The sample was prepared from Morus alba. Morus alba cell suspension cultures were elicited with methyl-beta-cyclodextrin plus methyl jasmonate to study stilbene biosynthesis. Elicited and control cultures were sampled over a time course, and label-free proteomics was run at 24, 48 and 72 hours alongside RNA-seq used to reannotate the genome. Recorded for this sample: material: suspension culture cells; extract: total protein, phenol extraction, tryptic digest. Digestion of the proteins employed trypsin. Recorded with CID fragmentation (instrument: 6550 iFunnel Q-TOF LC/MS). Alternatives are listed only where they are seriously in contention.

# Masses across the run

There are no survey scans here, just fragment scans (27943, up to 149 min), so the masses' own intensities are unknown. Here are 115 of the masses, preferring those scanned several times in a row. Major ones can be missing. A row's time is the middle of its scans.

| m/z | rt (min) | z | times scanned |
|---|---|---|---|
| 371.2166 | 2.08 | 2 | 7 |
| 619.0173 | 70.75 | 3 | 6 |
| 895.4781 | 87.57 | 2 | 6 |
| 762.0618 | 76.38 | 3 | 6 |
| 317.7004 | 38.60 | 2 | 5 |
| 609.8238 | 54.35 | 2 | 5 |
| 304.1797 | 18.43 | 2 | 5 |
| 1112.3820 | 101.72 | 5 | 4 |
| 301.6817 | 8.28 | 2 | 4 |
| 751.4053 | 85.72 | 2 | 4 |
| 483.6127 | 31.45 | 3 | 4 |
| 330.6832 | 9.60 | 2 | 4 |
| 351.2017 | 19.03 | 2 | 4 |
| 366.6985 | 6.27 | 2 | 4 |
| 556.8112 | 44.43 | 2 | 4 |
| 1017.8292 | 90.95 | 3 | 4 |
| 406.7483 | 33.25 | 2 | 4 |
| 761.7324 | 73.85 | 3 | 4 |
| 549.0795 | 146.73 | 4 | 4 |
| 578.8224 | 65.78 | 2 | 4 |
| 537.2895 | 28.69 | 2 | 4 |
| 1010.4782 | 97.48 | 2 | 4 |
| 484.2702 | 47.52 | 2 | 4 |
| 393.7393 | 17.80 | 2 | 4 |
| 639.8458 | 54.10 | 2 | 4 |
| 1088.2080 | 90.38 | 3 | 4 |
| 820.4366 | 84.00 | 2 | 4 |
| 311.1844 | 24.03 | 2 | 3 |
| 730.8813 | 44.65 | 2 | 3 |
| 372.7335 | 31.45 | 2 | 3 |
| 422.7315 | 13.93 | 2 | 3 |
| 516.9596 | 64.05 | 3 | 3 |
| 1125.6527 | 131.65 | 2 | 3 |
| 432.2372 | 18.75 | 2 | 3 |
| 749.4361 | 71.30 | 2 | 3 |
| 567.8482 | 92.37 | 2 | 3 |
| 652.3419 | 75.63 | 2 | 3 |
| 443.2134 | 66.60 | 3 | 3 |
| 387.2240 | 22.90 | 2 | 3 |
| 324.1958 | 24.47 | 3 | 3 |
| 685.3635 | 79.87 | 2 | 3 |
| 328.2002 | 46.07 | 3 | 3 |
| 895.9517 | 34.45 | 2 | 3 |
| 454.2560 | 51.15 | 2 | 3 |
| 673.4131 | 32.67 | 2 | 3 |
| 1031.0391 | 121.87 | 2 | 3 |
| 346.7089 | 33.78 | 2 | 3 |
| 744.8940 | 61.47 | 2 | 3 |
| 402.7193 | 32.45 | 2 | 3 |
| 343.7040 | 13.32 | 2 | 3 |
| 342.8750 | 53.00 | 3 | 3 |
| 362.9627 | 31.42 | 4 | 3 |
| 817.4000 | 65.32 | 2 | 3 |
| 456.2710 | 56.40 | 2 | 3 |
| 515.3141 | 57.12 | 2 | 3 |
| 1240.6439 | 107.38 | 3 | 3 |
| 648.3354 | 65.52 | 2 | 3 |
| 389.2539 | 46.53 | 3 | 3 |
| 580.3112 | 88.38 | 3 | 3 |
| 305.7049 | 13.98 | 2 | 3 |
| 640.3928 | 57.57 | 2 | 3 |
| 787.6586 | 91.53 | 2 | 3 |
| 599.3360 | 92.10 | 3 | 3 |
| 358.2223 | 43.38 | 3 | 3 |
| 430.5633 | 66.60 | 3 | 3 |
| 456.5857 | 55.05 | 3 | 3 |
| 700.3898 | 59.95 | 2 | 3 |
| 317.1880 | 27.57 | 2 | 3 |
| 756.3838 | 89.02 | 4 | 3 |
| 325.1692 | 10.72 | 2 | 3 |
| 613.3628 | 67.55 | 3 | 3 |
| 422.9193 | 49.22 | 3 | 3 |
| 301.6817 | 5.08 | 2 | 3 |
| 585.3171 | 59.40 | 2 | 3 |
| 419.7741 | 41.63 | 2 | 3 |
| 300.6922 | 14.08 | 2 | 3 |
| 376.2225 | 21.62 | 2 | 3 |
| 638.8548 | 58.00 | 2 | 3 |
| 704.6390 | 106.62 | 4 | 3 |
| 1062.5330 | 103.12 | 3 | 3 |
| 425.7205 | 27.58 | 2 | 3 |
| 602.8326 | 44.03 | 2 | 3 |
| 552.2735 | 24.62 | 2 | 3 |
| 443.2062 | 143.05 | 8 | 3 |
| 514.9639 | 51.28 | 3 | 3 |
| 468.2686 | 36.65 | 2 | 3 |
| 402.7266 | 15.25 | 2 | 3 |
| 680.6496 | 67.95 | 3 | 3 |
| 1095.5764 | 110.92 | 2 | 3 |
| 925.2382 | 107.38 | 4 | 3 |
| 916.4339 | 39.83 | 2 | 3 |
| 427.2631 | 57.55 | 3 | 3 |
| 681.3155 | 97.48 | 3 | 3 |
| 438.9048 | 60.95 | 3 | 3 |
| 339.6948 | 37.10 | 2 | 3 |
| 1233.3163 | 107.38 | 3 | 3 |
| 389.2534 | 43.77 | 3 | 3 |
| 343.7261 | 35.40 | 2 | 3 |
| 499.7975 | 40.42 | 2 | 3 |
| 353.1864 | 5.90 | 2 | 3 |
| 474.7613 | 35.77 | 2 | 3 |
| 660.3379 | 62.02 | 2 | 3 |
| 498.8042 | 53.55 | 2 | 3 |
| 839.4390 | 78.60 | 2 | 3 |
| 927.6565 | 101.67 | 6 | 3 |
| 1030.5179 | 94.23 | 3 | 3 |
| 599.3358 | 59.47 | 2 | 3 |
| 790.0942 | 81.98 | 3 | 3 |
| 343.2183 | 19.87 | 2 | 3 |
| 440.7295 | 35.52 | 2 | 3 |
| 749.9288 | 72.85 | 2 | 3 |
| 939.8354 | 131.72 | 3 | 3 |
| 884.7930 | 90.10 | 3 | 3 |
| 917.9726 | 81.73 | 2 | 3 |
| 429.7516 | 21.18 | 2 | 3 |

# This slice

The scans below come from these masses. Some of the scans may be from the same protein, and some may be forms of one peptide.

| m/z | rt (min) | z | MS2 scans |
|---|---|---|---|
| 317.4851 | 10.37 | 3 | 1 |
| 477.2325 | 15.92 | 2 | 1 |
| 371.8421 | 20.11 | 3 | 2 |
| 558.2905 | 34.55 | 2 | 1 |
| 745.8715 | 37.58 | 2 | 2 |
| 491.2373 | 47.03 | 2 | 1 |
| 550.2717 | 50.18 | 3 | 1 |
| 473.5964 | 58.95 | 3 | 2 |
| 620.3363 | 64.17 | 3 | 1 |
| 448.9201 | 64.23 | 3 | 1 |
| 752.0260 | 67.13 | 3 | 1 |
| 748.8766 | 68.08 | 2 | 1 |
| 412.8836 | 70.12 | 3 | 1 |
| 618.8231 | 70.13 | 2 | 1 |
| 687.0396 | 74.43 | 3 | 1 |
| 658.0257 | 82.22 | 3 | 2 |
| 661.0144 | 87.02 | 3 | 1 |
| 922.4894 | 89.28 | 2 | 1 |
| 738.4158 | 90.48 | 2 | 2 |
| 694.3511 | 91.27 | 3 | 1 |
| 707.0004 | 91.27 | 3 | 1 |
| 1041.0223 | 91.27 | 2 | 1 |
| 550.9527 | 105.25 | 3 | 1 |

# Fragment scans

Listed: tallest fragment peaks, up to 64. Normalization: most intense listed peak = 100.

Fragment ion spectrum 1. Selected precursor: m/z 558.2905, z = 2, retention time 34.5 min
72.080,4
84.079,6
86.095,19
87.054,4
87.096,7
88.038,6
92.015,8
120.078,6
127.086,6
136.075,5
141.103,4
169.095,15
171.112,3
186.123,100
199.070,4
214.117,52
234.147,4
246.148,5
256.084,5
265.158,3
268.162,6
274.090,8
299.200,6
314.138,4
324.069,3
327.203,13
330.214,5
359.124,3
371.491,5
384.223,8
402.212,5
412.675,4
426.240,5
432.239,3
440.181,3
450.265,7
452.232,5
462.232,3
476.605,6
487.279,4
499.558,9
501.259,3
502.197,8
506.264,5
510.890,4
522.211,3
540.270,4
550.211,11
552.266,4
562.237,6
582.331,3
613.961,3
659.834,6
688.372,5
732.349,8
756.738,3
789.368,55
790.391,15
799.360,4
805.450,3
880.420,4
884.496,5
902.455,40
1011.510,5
Peak assignments: 562.237 y5+; 732.349 y7+ +GL; 789.368 y8+ +G; 902.455 y9+ +L; 501.259 y10++ +V; 214.117 b2+ +NV; 327.203 b3+ +L; 384.223 b4+ +G; 87.054 a1+; 186.123 a2+; 299.200 a3+; 171.112 int(LG); 72.080 imm V; 84.079 imm K-NH3; 86.095 imm L/I; 88.038 imm D
Proposed peptides:
1. NVLGGLDNEGK, 95%

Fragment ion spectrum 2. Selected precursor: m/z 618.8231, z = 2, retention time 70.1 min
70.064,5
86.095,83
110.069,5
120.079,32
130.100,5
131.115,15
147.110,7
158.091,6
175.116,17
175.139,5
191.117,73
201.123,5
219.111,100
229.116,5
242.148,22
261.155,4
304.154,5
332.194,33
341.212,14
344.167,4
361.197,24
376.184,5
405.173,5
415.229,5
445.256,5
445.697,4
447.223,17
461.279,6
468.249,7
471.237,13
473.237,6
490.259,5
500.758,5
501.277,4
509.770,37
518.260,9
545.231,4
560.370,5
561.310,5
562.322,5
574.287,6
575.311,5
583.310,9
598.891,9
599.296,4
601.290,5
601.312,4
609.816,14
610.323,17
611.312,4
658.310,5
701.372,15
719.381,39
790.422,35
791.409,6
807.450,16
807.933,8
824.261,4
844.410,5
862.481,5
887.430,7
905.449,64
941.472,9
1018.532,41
Peak assignments: 175.116 y1+ +R; 361.197 y2+ +W; 561.310 y4+ +SL; 719.381 y6+ +TG; 790.422 y7+ +A; 905.449 y8+ +D; 1018.532 y9+ +L; 509.770 y9++; 583.310 y10++ +F; 219.111 b2+ +AF; 332.194 b3+ +L; 447.223 b4+ +D; 518.260 b5+ +A; 158.091 y1-NH3+; 344.167 y2-NH3+; 601.312 y5-NH3+; 701.372 y6-H2O+; 887.430 y8-H2O+; 500.758 y9-H2O++; 574.287 y10-H2O++; 601.290 b6-H2O+; 658.310 b7-H2O+; 191.117 a2+; 609.816 parent-H2O++; 201.123 int(SL); 229.116 int(LD); 376.184 int(FLD); 86.095 imm L/I; 120.079 imm F
Proposed peptides:
1. AFLDATGSLWR, 99%

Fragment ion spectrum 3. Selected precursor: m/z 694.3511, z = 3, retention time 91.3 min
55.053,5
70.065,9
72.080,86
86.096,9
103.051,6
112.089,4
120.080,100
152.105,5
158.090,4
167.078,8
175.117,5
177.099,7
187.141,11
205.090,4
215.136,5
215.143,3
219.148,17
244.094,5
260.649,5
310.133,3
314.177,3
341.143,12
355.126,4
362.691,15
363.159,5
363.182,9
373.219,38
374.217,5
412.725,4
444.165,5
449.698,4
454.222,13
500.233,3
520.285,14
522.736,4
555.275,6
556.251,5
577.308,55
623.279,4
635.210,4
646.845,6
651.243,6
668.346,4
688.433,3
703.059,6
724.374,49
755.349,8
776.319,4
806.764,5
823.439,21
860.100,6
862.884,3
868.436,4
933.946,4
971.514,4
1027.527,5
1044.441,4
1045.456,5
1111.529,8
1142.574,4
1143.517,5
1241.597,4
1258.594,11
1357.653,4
Peak assignments: 175.117 y1+ +R; 373.219 y3+ +PT; 520.285 y4+ +F; 260.649 y4++; 577.308 y5+ +G; 724.374 y6+ +F; 362.691 y6++; 823.439 y7+ +V; 1027.527 y9+ +GF; 1142.574 y10+ +D; 933.946 y17++; 215.136 b2+ +IT; 555.275 b5+ +PNE; 668.346 b6+ +L; 868.436 b8+ +AE; 1111.529 b11+ +ADG; 1258.594 b12+ +F; 1357.653 b13+ +V; 158.090 y1-NH3+; 187.141 a2+; 244.094 int(NE); 341.143 int(PNE); 70.065 imm P; 72.080 imm V; 86.096 imm L/I; 120.080 imm F
Proposed peptides:
1. ITPNELAEADGFVFGFPTR, 99%

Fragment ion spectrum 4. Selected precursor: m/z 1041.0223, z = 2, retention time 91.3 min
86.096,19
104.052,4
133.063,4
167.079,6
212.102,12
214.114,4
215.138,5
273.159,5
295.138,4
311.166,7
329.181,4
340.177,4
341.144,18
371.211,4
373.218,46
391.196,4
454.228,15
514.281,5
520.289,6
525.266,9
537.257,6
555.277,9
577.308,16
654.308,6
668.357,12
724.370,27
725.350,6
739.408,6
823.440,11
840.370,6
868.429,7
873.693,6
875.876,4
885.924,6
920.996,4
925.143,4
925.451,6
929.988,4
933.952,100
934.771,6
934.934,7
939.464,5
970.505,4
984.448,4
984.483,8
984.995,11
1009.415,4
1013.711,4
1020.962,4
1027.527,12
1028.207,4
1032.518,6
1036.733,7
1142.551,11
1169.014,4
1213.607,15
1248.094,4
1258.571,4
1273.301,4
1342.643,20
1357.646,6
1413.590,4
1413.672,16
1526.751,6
The same neutral mass as scan 3, in a different charge state and at about the same time. The peaks in common include that scan's y3+, y4+, y5+, y6+, y7+, y9+, y10+ and y17++.
Peak assignments: 373.218 y3+ +PTR; 520.289 y4+ +F; 577.308 y5+ +G; 724.370 y6+ +F; 823.440 y7+ +V; 970.505 y8+ +F; 1027.527 y9+ +G; 514.281 y9++; 1142.551 y10+ +D; 1213.607 y11+ +A; 1342.643 y12+ +E; 1413.672 y13+ +A; 1526.751 y14+ +L; 933.952 y17++ +PNE; 984.483 y18++ +T; 215.138 b2+ +IT; 555.277 b5+ +PNE; 668.357 b6+ +L; 739.408 b7+ +A; 868.429 b8+ +E; 939.464 b9+ +A; 1258.571 b12+ +DGF; 1357.646 b13+ +V; 925.451 y17-NH3++; 537.257 b5-H2O+; 1032.518 parent-NH3++; 212.102 int(PN); 341.144 int(PNE); 454.228 int(PNEL); 525.266 int(PNELA); 654.308 int(PNELAE); 86.096 imm L/I
Proposed peptides:
1. ITPNELAEADGFVFGFPTR, 99%

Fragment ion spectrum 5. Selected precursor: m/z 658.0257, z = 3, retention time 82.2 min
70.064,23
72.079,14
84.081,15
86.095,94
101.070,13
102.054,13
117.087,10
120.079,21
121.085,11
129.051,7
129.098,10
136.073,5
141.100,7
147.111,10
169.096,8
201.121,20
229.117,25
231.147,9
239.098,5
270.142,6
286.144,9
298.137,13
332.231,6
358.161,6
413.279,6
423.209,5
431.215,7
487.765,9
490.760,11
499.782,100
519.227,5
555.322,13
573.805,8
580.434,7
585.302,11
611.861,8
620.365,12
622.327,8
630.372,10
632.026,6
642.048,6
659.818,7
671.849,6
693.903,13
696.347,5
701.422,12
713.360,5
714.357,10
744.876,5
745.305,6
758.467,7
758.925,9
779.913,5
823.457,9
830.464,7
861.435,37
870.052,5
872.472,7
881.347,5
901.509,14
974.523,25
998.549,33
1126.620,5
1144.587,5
Peak assignments: 147.111 y1+ +K; 630.372 y6+; 701.422 y7+ +A; 830.464 y8+ +E; 901.509 y9+ +A; 998.549 y10+ +P; 499.782 y10++; 714.357 b6+; 861.435 b7+ +F; 431.215 b7++; 974.523 b8+ +L; 487.765 b8++; 671.849 b12++; 696.347 b6-H2O+; 169.096 int(PA); 229.117 int(VE); 358.161 int(EVE); 70.064 imm P; 72.079 imm V; 84.081 imm K-NH3; 86.095 imm L/I; 102.054 imm E; 120.079 imm F
Proposed peptides:
1. KVEVEEFLPAEAAIDAIK, 90%

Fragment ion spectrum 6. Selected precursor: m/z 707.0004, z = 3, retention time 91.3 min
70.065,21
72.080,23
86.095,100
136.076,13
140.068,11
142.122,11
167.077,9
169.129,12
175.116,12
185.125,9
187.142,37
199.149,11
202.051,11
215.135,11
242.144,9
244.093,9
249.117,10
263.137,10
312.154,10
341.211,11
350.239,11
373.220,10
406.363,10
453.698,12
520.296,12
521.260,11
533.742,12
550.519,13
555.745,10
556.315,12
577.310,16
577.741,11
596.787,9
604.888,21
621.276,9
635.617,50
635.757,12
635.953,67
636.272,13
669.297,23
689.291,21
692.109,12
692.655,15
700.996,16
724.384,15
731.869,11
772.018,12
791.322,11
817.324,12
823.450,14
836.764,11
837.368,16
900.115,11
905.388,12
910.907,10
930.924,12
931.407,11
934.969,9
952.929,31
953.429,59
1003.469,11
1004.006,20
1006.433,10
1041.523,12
Peak assignments: 175.116 y1+ +R; 373.220 y3+ +PT; 520.296 y4+ +F; 577.310 y5+ +G; 724.384 y6+ +F; 823.450 y7+ +V; 952.929 y17++; 1003.469 y18++ +T; 215.135 b2+ +IT; 187.142 a2+; 700.996 parent-H2O+++; 244.093 int(ADG); 70.065 imm P; 72.080 imm V; 86.095 imm L/I; 953.429 y17++ isotope
Proposed peptides:
1. ITPNELAEADGFVFGFPTR and a calcium ion in place of two protons (+37.947 Da), position not fixed by the fragments, 40%
2. none of these, 60%

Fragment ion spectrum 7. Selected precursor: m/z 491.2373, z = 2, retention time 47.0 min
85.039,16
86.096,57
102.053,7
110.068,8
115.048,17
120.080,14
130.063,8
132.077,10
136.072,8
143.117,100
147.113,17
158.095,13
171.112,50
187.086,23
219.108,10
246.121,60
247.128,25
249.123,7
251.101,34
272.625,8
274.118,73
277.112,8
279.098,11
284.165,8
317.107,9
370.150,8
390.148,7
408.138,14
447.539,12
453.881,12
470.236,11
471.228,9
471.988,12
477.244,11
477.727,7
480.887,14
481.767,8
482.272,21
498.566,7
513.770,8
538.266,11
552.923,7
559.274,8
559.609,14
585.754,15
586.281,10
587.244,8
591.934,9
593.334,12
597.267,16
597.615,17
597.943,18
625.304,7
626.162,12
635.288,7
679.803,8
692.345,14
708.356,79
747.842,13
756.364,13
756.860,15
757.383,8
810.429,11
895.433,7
Peak assignments: 147.113 y1+ +K; 593.334 y5+; 708.356 y6+ +D; 274.118 b2+ +SW; 246.121 a2+; 120.080 imm F
Proposed peptides:
1. SWDAEFVK, 30%
2. none of these, 70%

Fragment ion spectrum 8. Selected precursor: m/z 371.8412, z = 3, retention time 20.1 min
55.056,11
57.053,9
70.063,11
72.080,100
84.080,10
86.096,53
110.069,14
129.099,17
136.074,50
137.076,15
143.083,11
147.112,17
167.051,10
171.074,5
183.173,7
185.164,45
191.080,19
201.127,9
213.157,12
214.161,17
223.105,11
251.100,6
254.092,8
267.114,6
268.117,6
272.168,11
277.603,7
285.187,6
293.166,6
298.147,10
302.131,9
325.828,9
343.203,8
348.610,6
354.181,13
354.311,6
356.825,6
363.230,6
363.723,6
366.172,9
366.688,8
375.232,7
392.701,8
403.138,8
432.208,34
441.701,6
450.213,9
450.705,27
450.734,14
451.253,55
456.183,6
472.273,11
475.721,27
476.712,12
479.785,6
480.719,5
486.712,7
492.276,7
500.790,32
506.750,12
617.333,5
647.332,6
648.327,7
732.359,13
Peak assignments: 147.112 y1+ +K; 732.359 y6+; 366.688 y6++; 432.208 y7++ +M; 475.721 y8++ +S; 251.100 b2+ +YS; 223.105 a2+; 366.172 int(HVE); 72.080 imm V; 84.080 imm K-NH3; 110.069 imm H; 136.074 imm Y; 137.076 imm Y isotope
Proposed peptides:
1. YSMYGHVEK, 30%
2. none of these, 70%

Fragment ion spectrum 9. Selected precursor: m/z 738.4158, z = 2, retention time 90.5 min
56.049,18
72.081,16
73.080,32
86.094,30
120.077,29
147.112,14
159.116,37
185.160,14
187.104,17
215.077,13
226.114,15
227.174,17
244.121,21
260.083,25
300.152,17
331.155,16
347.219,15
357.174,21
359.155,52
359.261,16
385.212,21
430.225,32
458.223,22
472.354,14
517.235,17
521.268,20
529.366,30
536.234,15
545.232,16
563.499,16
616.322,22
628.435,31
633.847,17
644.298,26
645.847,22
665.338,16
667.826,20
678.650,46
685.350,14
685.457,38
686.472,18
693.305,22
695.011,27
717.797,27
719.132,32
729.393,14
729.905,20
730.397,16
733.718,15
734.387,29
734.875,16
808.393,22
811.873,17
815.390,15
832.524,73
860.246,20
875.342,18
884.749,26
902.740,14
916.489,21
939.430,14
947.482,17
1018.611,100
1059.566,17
Peak assignments: 147.112 y1+ +K; 359.261 y3+ +VL; 472.354 y4+ +I; 529.366 y5+ +G; 628.435 y6+ +V; 685.457 y7+ +G; 832.524 y8+ +F; 1018.611 y9+ +W; 187.104 b2+ +VS; 359.155 b4+ +GD; 458.223 b5+ +V; 644.298 b6+ +W; 226.114 b3-H2O+; 159.116 a2+; 430.225 a5+; 729.393 parent-H2O++; 729.905 parent-NH3++; 72.081 imm V; 86.094 imm L/I; 120.077 imm F
Proposed peptides:
1. VSGDVWFGVGIVLK, 99%

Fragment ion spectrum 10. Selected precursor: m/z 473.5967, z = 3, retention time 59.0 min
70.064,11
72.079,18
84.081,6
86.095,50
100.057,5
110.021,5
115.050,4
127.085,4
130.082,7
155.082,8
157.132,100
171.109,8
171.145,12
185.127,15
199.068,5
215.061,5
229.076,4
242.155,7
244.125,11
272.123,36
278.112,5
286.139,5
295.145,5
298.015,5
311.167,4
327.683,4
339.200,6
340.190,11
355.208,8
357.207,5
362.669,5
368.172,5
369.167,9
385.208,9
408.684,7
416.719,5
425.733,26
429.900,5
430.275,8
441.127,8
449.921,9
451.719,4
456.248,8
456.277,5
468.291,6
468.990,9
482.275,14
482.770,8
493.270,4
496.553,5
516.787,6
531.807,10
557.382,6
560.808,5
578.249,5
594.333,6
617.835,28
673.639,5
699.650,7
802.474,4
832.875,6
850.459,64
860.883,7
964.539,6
Peak assignments: 355.208 y3+ +AHK; 468.291 y4+ +L; 850.459 y8+; 425.733 y8++; 482.275 y9++ +I; 531.807 y10++ +V; 617.835 y12++ +GD; 449.921 y13+++ +I; 185.127 b2+ +AI; 456.248 b5+ +GDV; 340.190 y6-NH3++; 157.132 a2+; 127.085 int(PG-CO); 155.082 int(PG); 272.123 int(GDV); 286.139 int(IGD); 385.208 int(IGDV); 70.064 imm P; 72.079 imm V; 84.081 imm K-NH3; 86.095 imm L/I
Proposed peptides:
1. AIGDVIPGPMLAHK, 75%
2. none of these, 25%

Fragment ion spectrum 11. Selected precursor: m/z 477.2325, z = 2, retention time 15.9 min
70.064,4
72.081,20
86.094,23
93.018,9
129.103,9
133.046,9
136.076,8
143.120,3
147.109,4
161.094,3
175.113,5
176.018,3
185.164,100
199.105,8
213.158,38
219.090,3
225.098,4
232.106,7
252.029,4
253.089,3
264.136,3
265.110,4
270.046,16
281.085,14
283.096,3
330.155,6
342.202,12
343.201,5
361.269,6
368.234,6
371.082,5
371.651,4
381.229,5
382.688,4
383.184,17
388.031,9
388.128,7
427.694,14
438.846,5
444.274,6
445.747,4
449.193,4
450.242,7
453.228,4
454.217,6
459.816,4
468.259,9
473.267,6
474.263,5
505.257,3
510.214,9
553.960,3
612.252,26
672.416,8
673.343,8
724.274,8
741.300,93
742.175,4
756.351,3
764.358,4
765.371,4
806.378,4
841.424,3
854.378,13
Peak assignments: 449.193 y3+ +C[+57.0215]NR; 612.252 y4+ +Y; 741.300 y5+ +E; 854.378 y6+ +I; 427.694 y6++; 213.158 b2+ +VI; 342.202 b3+ +E; 505.257 b4+ +Y; 724.274 y5-NH3+; 185.164 a2+; 72.081 imm V; 86.094 imm L/I; 136.076 imm Y
Proposed peptides:
1. VIEYC[+57.0215]NR, 90%

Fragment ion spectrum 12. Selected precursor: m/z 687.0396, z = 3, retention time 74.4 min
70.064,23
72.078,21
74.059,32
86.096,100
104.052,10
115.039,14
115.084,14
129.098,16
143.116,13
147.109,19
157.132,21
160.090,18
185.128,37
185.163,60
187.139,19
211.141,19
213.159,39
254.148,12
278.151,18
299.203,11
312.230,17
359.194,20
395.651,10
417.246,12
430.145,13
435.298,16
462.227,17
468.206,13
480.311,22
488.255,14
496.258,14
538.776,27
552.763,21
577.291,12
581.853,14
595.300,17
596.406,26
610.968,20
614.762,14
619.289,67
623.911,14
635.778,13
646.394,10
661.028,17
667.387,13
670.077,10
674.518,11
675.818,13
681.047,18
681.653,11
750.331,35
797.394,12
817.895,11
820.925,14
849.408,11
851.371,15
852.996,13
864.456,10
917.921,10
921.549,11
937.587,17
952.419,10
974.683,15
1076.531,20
Peak assignments: 74.059 y1++ +K; 619.289 y6+; 750.331 y7+ +M; 851.371 y8+ +T; 952.419 y9+ +T; 675.818 y14++; 817.895 y16++ +K[+43.0058]L; 213.159 b2+ +LV; 312.230 b3+ +V; 596.406 b5+ +LK[+43.0058]; 937.587 b9+; 468.206 y9-NH3++; 552.763 y11-H2O++; 646.394 b13-H2O++; 820.925 b16-NH3++; 185.163 a2+; 681.047 parent-H2O+++; 70.064 imm P; 72.078 imm V; 86.096 imm L/I; 104.052 imm M
Proposed peptides:
1. LVVLK[+43.0058]LNGGLGTTMGC[+57.0215]TGPK, 85%
2. none of these, 15%

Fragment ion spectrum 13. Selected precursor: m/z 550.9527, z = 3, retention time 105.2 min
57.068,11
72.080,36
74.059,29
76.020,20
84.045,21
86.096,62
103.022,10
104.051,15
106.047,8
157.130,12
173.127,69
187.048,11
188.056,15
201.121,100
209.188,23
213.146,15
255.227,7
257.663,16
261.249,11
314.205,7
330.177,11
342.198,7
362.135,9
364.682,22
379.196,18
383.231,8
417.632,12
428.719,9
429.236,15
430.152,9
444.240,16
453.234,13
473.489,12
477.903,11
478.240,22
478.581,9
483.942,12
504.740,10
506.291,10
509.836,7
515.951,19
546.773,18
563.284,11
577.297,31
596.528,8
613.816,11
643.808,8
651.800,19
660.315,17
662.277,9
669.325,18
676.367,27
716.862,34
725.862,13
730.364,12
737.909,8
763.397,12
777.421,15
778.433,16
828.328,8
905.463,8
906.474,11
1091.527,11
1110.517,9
Peak assignments: 74.059 y1++ +K; 577.297 y5+; 676.367 y6+ +V; 777.421 y7+ +T; 905.463 y8+ +Q; 453.234 y8++; 504.740 y9++ +C; 669.325 y12++ +DLT; 725.862 y13++ +L; 201.121 b2+ +SL; 314.205 b3+ +L; 429.236 b4+ +D; 330.177 y6-NH3++; 444.240 y8-H2O++; 1091.527 y10-H2O+; 660.315 y12-H2O++; 716.862 y13-H2O++; 173.127 a2+; 342.198 int(LLD); 72.080 imm V; 84.045 imm Q-NH3; 86.096 imm L/I; 104.051 imm M
Proposed peptides:
1. SLLDLTCQTVADMIK, 99%

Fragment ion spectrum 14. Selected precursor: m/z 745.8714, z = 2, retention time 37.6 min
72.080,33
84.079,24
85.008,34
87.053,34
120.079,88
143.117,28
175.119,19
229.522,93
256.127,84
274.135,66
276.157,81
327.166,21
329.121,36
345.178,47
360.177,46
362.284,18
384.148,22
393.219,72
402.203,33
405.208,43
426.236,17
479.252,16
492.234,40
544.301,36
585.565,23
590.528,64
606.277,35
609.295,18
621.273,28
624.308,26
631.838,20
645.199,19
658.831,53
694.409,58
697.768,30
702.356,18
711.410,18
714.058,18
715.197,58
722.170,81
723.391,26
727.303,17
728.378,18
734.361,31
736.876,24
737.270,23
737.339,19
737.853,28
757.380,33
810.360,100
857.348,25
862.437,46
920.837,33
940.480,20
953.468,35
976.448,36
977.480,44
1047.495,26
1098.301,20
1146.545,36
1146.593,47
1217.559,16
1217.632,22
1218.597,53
Peak assignments: 276.157 y2+ +EK; 621.273 y5+ +SED[+14.0157]; 734.361 y6+ +I; 976.448 y8+ +NQ; 1146.545 y10+ +GL; 609.295 y11++ +A; 658.831 y12++ +V; 702.356 y13++ +S; 274.135 b3+ +SSV; 345.178 b4+ +A; 402.203 b5+ +G; 757.380 b8+ +LNQ; 256.127 b3-H2O+; 327.166 b4-H2O+; 940.480 b10-NH3+; 736.876 parent-H2O++; 72.080 imm V
Proposed peptides:
1. SSVAGLNQISED[+14.0157]EK, 55%
2. SSVAGLNQISE[+14.0157]DEK, 35%
3. none of these, 10%

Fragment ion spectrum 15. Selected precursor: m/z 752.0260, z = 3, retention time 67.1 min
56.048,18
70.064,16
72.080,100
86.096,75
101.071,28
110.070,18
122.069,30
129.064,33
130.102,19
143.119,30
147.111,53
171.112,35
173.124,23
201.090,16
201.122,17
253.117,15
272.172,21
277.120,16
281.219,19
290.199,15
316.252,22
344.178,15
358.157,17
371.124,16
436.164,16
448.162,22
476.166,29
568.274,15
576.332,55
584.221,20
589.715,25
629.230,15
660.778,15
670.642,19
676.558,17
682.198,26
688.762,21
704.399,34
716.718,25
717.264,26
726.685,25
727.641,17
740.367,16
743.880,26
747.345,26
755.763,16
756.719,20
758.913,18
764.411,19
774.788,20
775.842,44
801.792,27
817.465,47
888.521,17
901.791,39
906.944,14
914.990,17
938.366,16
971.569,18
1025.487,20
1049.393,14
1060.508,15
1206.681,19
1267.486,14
Peak assignments: 147.111 y1+ +K; 576.332 y5+; 704.399 y6+ +Q; 817.465 y7+ +L; 888.521 y8+ +A; 476.166 b5+; 938.366 b9+; 1267.486 b12+ +EEA; 344.178 y6-NH3++; 764.411 y14-NH3++; 1049.393 b10-H2O+; 448.162 a5+; 358.157 int(EVE); 72.080 imm V; 86.096 imm L/I; 101.071 imm Q
Proposed peptides:
1. SSDGESFEVEEAVALQSQTIK, 90%

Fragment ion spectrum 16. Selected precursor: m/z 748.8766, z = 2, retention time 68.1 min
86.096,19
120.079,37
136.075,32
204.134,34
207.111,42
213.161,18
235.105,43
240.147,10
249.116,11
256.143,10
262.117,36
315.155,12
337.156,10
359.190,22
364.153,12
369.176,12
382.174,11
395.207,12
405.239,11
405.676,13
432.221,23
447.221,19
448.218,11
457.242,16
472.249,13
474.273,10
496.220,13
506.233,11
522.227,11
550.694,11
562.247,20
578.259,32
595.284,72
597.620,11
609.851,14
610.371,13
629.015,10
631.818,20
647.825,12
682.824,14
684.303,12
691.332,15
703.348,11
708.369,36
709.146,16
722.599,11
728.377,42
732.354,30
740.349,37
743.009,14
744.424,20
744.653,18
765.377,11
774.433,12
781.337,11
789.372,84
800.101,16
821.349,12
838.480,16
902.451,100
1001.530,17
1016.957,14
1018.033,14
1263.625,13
Compared with scan 1, the neutral mass is about 381.17 Da heavier. The peaks in common include that scan's y5+, y7+, y8+ and y9+. Moved by the same mass: scan 1's b2+ to 595.284 (b5+ here), b3+ to 708.369 (b6+ here).
Peak assignments: 204.134 y2+ +GK; 447.221 y4+ +NE; 562.247 y5+ +D; 732.354 y7+ +GL; 789.372 y8+ +G; 902.451 y9+ +L; 1001.530 y10+ +V; 631.818 y12++ +FN; 235.105 b2+ +YA; 382.174 b3+ +F; 496.220 b4+ +N; 595.284 b5+ +V; 708.369 b6+ +L; 578.259 b5-NH3+; 691.332 b6-NH3+; 207.111 a2+; 740.349 parent-NH3++; 213.161 int(VL); 262.117 int(FN); 432.221 int(AFNV); 474.273 int(FNVL); 86.096 imm L/I; 120.079 imm F; 136.075 imm Y
Proposed peptides:
1. YAFNVLGGLDNEGK, 99%

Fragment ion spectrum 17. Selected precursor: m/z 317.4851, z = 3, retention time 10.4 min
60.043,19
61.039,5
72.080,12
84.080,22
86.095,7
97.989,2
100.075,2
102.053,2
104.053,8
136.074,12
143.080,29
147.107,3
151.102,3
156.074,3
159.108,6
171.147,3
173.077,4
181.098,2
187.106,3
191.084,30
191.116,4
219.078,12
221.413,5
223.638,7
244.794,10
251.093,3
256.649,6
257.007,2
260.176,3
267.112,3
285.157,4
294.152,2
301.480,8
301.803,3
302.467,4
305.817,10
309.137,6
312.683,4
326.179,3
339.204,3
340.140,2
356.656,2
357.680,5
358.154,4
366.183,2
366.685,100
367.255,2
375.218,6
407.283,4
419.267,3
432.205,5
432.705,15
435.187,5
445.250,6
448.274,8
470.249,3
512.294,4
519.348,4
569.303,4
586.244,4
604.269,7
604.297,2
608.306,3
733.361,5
Peak assignments: 375.218 y3+ +VEK; 256.649 y4++ +H; 569.303 y5+ +G; 285.157 y5++; 366.685 y6++ +Y; 244.794 y6+++; 432.205 y7++ +M; 219.078 b2+ +SM; 357.680 y6-H2O++; 60.043 a1+; 191.084 a2+; 72.080 imm V; 84.080 imm K-NH3; 104.053 imm M; 136.074 imm Y
Proposed peptides:
1. SMYGHVEK, 90%

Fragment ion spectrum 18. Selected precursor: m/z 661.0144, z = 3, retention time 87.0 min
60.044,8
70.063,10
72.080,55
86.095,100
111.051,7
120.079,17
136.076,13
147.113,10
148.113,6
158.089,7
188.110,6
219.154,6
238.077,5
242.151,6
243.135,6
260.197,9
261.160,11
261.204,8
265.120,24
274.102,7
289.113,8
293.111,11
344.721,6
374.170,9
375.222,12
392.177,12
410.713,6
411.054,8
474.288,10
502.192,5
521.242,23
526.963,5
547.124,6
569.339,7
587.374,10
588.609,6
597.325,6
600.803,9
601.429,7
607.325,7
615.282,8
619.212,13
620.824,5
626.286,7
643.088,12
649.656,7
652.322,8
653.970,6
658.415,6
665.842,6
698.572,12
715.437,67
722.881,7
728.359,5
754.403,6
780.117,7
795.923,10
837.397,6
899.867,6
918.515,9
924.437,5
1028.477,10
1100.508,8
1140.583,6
Peak assignments: nothing assigned
Proposed peptides: unidentified

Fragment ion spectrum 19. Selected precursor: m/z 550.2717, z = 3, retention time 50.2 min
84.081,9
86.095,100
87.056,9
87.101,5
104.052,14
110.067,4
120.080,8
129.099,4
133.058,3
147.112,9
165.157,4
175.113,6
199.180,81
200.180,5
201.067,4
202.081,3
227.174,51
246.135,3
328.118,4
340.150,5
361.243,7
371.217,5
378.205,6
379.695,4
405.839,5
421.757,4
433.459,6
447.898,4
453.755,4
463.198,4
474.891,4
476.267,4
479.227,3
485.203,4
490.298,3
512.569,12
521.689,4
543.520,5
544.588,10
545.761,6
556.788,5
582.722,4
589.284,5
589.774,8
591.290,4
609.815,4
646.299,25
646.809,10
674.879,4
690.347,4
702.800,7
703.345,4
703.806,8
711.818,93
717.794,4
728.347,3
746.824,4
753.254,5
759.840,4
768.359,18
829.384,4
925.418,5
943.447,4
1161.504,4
Peak assignments: 147.112 y1+ +K; 361.243 y3+ +TL; 476.267 y4+ +D; 591.290 y5+ +D; 728.347 y6+ +H; 943.447 y8+ +NT; 545.761 y9++ +F; 589.284 y10++ +S; 646.299 y11++ +N; 711.818 y12++ +M; 768.359 y13++ +L; 227.174 b2+ +LL; 759.840 y13-NH3++; 199.180 a2+; 544.588 parent-NH3+++; 202.081 int(NS); 84.081 imm K-NH3; 86.095 imm L/I; 87.056 imm N; 104.052 imm M; 120.080 imm F
Proposed peptides:
1. LLMNSFNTHDDTLK, 99%

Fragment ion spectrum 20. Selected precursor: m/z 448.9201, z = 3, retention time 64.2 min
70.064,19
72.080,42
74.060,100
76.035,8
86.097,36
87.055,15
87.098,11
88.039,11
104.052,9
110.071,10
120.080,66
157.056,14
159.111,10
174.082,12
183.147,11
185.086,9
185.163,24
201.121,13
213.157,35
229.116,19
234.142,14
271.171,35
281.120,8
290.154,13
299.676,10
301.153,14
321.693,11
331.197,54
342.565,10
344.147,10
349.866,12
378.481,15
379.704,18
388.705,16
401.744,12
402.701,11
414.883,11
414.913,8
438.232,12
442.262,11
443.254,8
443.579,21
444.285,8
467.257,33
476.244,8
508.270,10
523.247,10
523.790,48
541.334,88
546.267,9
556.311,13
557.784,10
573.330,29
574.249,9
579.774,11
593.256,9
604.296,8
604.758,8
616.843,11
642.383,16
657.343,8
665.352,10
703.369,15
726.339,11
Peak assignments: 74.060 y1++ +K; 234.142 y2+ +S; 331.197 y3+ +P; 444.285 y4+ +L; 541.334 y5+ +P; 271.171 y5++; 642.383 y6+ +T; 321.693 y6++; 213.157 b2+ +LV; 703.369 b6+; 557.784 y10-H2O++; 185.163 a2+; 201.121 int(VE-CO); 229.116 int(VE); 344.147 int(VED); 70.064 imm P; 72.080 imm V; 86.097 imm L/I; 88.039 imm D; 120.080 imm F
Proposed peptides:
1. LVVEDFTPLPSK, 99%

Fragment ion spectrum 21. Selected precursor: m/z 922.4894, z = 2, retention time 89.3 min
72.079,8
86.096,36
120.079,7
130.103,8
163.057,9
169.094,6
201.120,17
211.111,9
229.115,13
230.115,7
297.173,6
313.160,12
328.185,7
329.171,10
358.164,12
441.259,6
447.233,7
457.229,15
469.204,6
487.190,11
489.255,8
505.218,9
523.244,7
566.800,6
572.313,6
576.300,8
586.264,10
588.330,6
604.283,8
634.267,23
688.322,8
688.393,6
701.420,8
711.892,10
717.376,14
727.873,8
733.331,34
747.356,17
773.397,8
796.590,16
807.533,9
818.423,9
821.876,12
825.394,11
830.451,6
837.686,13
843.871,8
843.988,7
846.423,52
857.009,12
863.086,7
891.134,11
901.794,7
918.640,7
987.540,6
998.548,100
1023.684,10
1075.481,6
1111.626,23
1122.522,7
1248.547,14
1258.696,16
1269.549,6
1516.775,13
Against scan 5, the neutral mass is about 128.09 Da lighter. Shared peaks include that scan's y7+, y8+ and y10+. Moved by the same mass: that scan's b6+ to 586.264 (b5+ here), b7+ to 733.331 (b6+ here), b8+ to 846.423 (b7+ here).
Peak assignments: 701.420 y7+; 830.451 y8+ +E; 998.548 y10+ +PA; 1111.626 y11+ +L; 1258.696 y12+ +F; 1516.775 y14+ +EE; 229.115 b2+ +VE; 328.185 b3+ +V; 457.229 b4+ +E; 586.264 b5+ +E; 733.331 b6+ +F; 846.423 b7+ +L; 211.111 b2-H2O+; 201.120 a2+; 818.423 a7+; 72.079 imm V; 86.096 imm L/I; 120.079 imm F
Proposed peptides:
1. VEVEEFLPAEAAIDAIK, 99%

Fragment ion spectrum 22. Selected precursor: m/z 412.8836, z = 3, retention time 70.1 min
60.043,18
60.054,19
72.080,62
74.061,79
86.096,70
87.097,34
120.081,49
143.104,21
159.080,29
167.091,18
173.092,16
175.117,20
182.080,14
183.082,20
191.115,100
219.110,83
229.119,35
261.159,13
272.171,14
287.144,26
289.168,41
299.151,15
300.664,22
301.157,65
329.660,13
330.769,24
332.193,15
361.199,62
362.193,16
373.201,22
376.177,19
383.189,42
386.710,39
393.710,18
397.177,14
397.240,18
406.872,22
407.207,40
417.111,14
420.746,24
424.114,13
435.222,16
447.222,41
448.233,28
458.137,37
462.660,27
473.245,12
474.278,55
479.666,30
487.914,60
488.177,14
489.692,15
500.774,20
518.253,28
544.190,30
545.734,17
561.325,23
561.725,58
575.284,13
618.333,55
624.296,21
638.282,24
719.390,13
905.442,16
The same neutral mass as scan 2, in a different charge state and at about the same time. Shared peaks include that scan's b2+, b3+, b4+, b5+, y1+, y2+, y6+ and y8+.
Peak assignments: 175.117 y1+ +R; 361.199 y2+ +W; 474.278 y3+ +L; 561.325 y4+ +S; 618.333 y5+ +G; 719.390 y6+ +T; 905.442 y8+ +DA; 219.110 b2+ +AF; 332.193 b3+ +L; 447.222 b4+ +D; 518.253 b5+ +A; 300.664 y5-H2O++; 301.157 y5-NH3++; 386.710 y7-H2O++; 500.774 y9-H2O++; 191.115 a2+; 406.872 parent-H2O+++; 407.207 parent-NH3+++; 173.092 int(AT); 261.159 int(FL); 60.043 imm S; 74.061 imm T; 86.096 imm L/I; 120.081 imm F
Proposed peptides:
1. AFLDATGSLWR, 99%

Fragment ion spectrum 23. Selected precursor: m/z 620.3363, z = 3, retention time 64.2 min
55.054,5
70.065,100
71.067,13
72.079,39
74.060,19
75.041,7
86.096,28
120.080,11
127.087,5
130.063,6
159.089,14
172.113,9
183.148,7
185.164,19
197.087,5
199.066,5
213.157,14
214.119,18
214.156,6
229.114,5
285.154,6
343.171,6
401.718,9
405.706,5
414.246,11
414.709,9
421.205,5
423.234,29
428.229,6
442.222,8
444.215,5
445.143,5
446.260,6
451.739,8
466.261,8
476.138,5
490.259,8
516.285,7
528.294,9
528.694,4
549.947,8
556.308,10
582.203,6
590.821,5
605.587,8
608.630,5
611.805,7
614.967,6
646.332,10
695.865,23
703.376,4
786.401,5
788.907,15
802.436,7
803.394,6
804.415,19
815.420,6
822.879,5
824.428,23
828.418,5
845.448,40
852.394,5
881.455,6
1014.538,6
Peak assignments: 74.060 y1++ +K; 490.259 y5+; 845.448 y8+ +PSK[+43.0058]; 423.234 y8++; 528.294 y10++ +PL; 213.157 b2+ +LV; 556.308 b5+ +VED; 703.376 b6+ +F; 804.415 b7+ +T; 1014.538 b9+ +PL; 828.418 y8-NH3+; 414.709 y8-NH3++; 815.420 y15-NH3++; 786.401 b7-H2O+; 185.164 a2+; 70.065 imm P; 72.079 imm V; 86.096 imm L/I; 120.080 imm F; 71.067 imm P isotope
Proposed peptides:
1. LVVEDFTPLPSK[+43.0058]GQTGK, 25%
2. LVVEDFTPLPSKGQTGK[+43.0058], 15%
3. none of these, 60%

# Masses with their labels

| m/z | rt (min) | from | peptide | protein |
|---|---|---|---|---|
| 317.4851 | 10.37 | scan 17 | SMYGHVEK | NAD(P)H dehydrogenase (quinone) (W9SHP8) |
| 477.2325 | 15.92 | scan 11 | VIEYC[+57.0215]NR | SKP1-like protein (W9T0P4) |
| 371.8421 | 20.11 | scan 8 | YSMYGHVEK (only a guess) | NAD(P)H dehydrogenase (quinone) (W9SHP8), if the peptide is right |
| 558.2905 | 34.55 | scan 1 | NVLGGLDNEGK | Proteasome subunit beta (W9QSD8) |
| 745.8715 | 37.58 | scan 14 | SSVAGLNQISED[+14.0157]EK (site uncertain) | UTP--glucose-1-phosphate uridylyltransferase (W9S3E1) |
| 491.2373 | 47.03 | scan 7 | SWDAEFVK (only a guess) | SKP1-like protein (W9T0P4), if the peptide is right |
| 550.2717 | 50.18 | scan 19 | LLMNSFNTHDDTLK | UTP--glucose-1-phosphate uridylyltransferase (W9S3E1) |
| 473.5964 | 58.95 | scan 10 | AIGDVIPGPMLAHK (uncertain) | Dihydrolipoyl dehydrogenase (W9R882), if the peptide is right |
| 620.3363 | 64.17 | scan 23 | LVVEDFTPLPSK[+43.0058]GQTGK (only a guess) | UTP--glucose-1-phosphate uridylyltransferase (W9S3E1), if the peptide is right |
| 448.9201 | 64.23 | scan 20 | LVVEDFTPLPSK | UTP--glucose-1-phosphate uridylyltransferase (W9S3E1) |
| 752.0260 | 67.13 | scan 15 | SSDGESFEVEEAVALQSQTIK | SKP1-like protein (W9T0P4) |
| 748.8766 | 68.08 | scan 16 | YAFNVLGGLDNEGK | Proteasome subunit beta (W9QSD8) |
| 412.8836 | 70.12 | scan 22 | AFLDATGSLWR | NAD(P)H dehydrogenase (quinone) (W9SHP8) |
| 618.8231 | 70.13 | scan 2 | AFLDATGSLWR | NAD(P)H dehydrogenase (quinone) (W9SHP8) |
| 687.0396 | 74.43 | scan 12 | LVVLK[+43.0058]LNGGLGTTMGC[+57.0215]TGPK | UTP--glucose-1-phosphate uridylyltransferase (W9S3E1) |
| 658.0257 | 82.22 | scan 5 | KVEVEEFLPAEAAIDAIK | inorganic diphosphatase (W9SD68) |
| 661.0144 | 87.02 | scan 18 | unlabelled | - |
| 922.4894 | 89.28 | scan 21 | VEVEEFLPAEAAIDAIK | inorganic diphosphatase (W9SD68) |
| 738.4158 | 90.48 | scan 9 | VSGDVWFGVGIVLK | UTP--glucose-1-phosphate uridylyltransferase (W9S3E1) |
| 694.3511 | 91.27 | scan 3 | ITPNELAEADGFVFGFPTR | NAD(P)H dehydrogenase (quinone) (W9SHP8) |
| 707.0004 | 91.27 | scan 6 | ITPNELAEADGFVFGFPTR plus a calcium ion in place of two protons (+37.947 Da), site not determined (only a guess) | NAD(P)H dehydrogenase (quinone) (W9SHP8), if the peptide is right |
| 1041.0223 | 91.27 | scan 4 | ITPNELAEADGFVFGFPTR | NAD(P)H dehydrogenase (quinone) (W9SHP8) |
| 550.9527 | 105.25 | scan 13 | SLLDLTCQTVADMIK | a variant or close relative of SKP1-like protein (W9T0P4) |

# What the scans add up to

- Scans 1 and 16: 2 peptides of Proteasome subunit beta (L484_022430, W9QSD8, Morus notabilis). These scans cover residues 111-124 of its 223 residues.
- Scans 2, 3, 4, 17 and 22: 3 peptides of NAD(P)H dehydrogenase (quinone) (L484_002936, W9SHP8, Morus notabilis). These scans cover residues 11-18, 63-81 and 91-101 of its 203 residues. Scans 6 and 8 may belong here too.
- Scans 5 and 21: 2 peptides of inorganic diphosphatase (L484_026756, W9SD68, Morus notabilis). These scans cover residues 194-211 of its 227 residues.
- Scans 9, 12, 14, 19 and 20: 5 peptides of UTP--glucose-1-phosphate uridylyltransferase (L484_007784, W9S3E1, Morus notabilis). These scans cover residues 21-34, 88-107, 140-153, 176-187 and 432-445 of its 688 residues. Scan 23 may belong here too.
- Scans 11, 13 and 15: 3 peptides of SKP1-like protein (L484_026638, W9T0P4, Morus notabilis) or of its close relatives. Scan 7 may belong here too.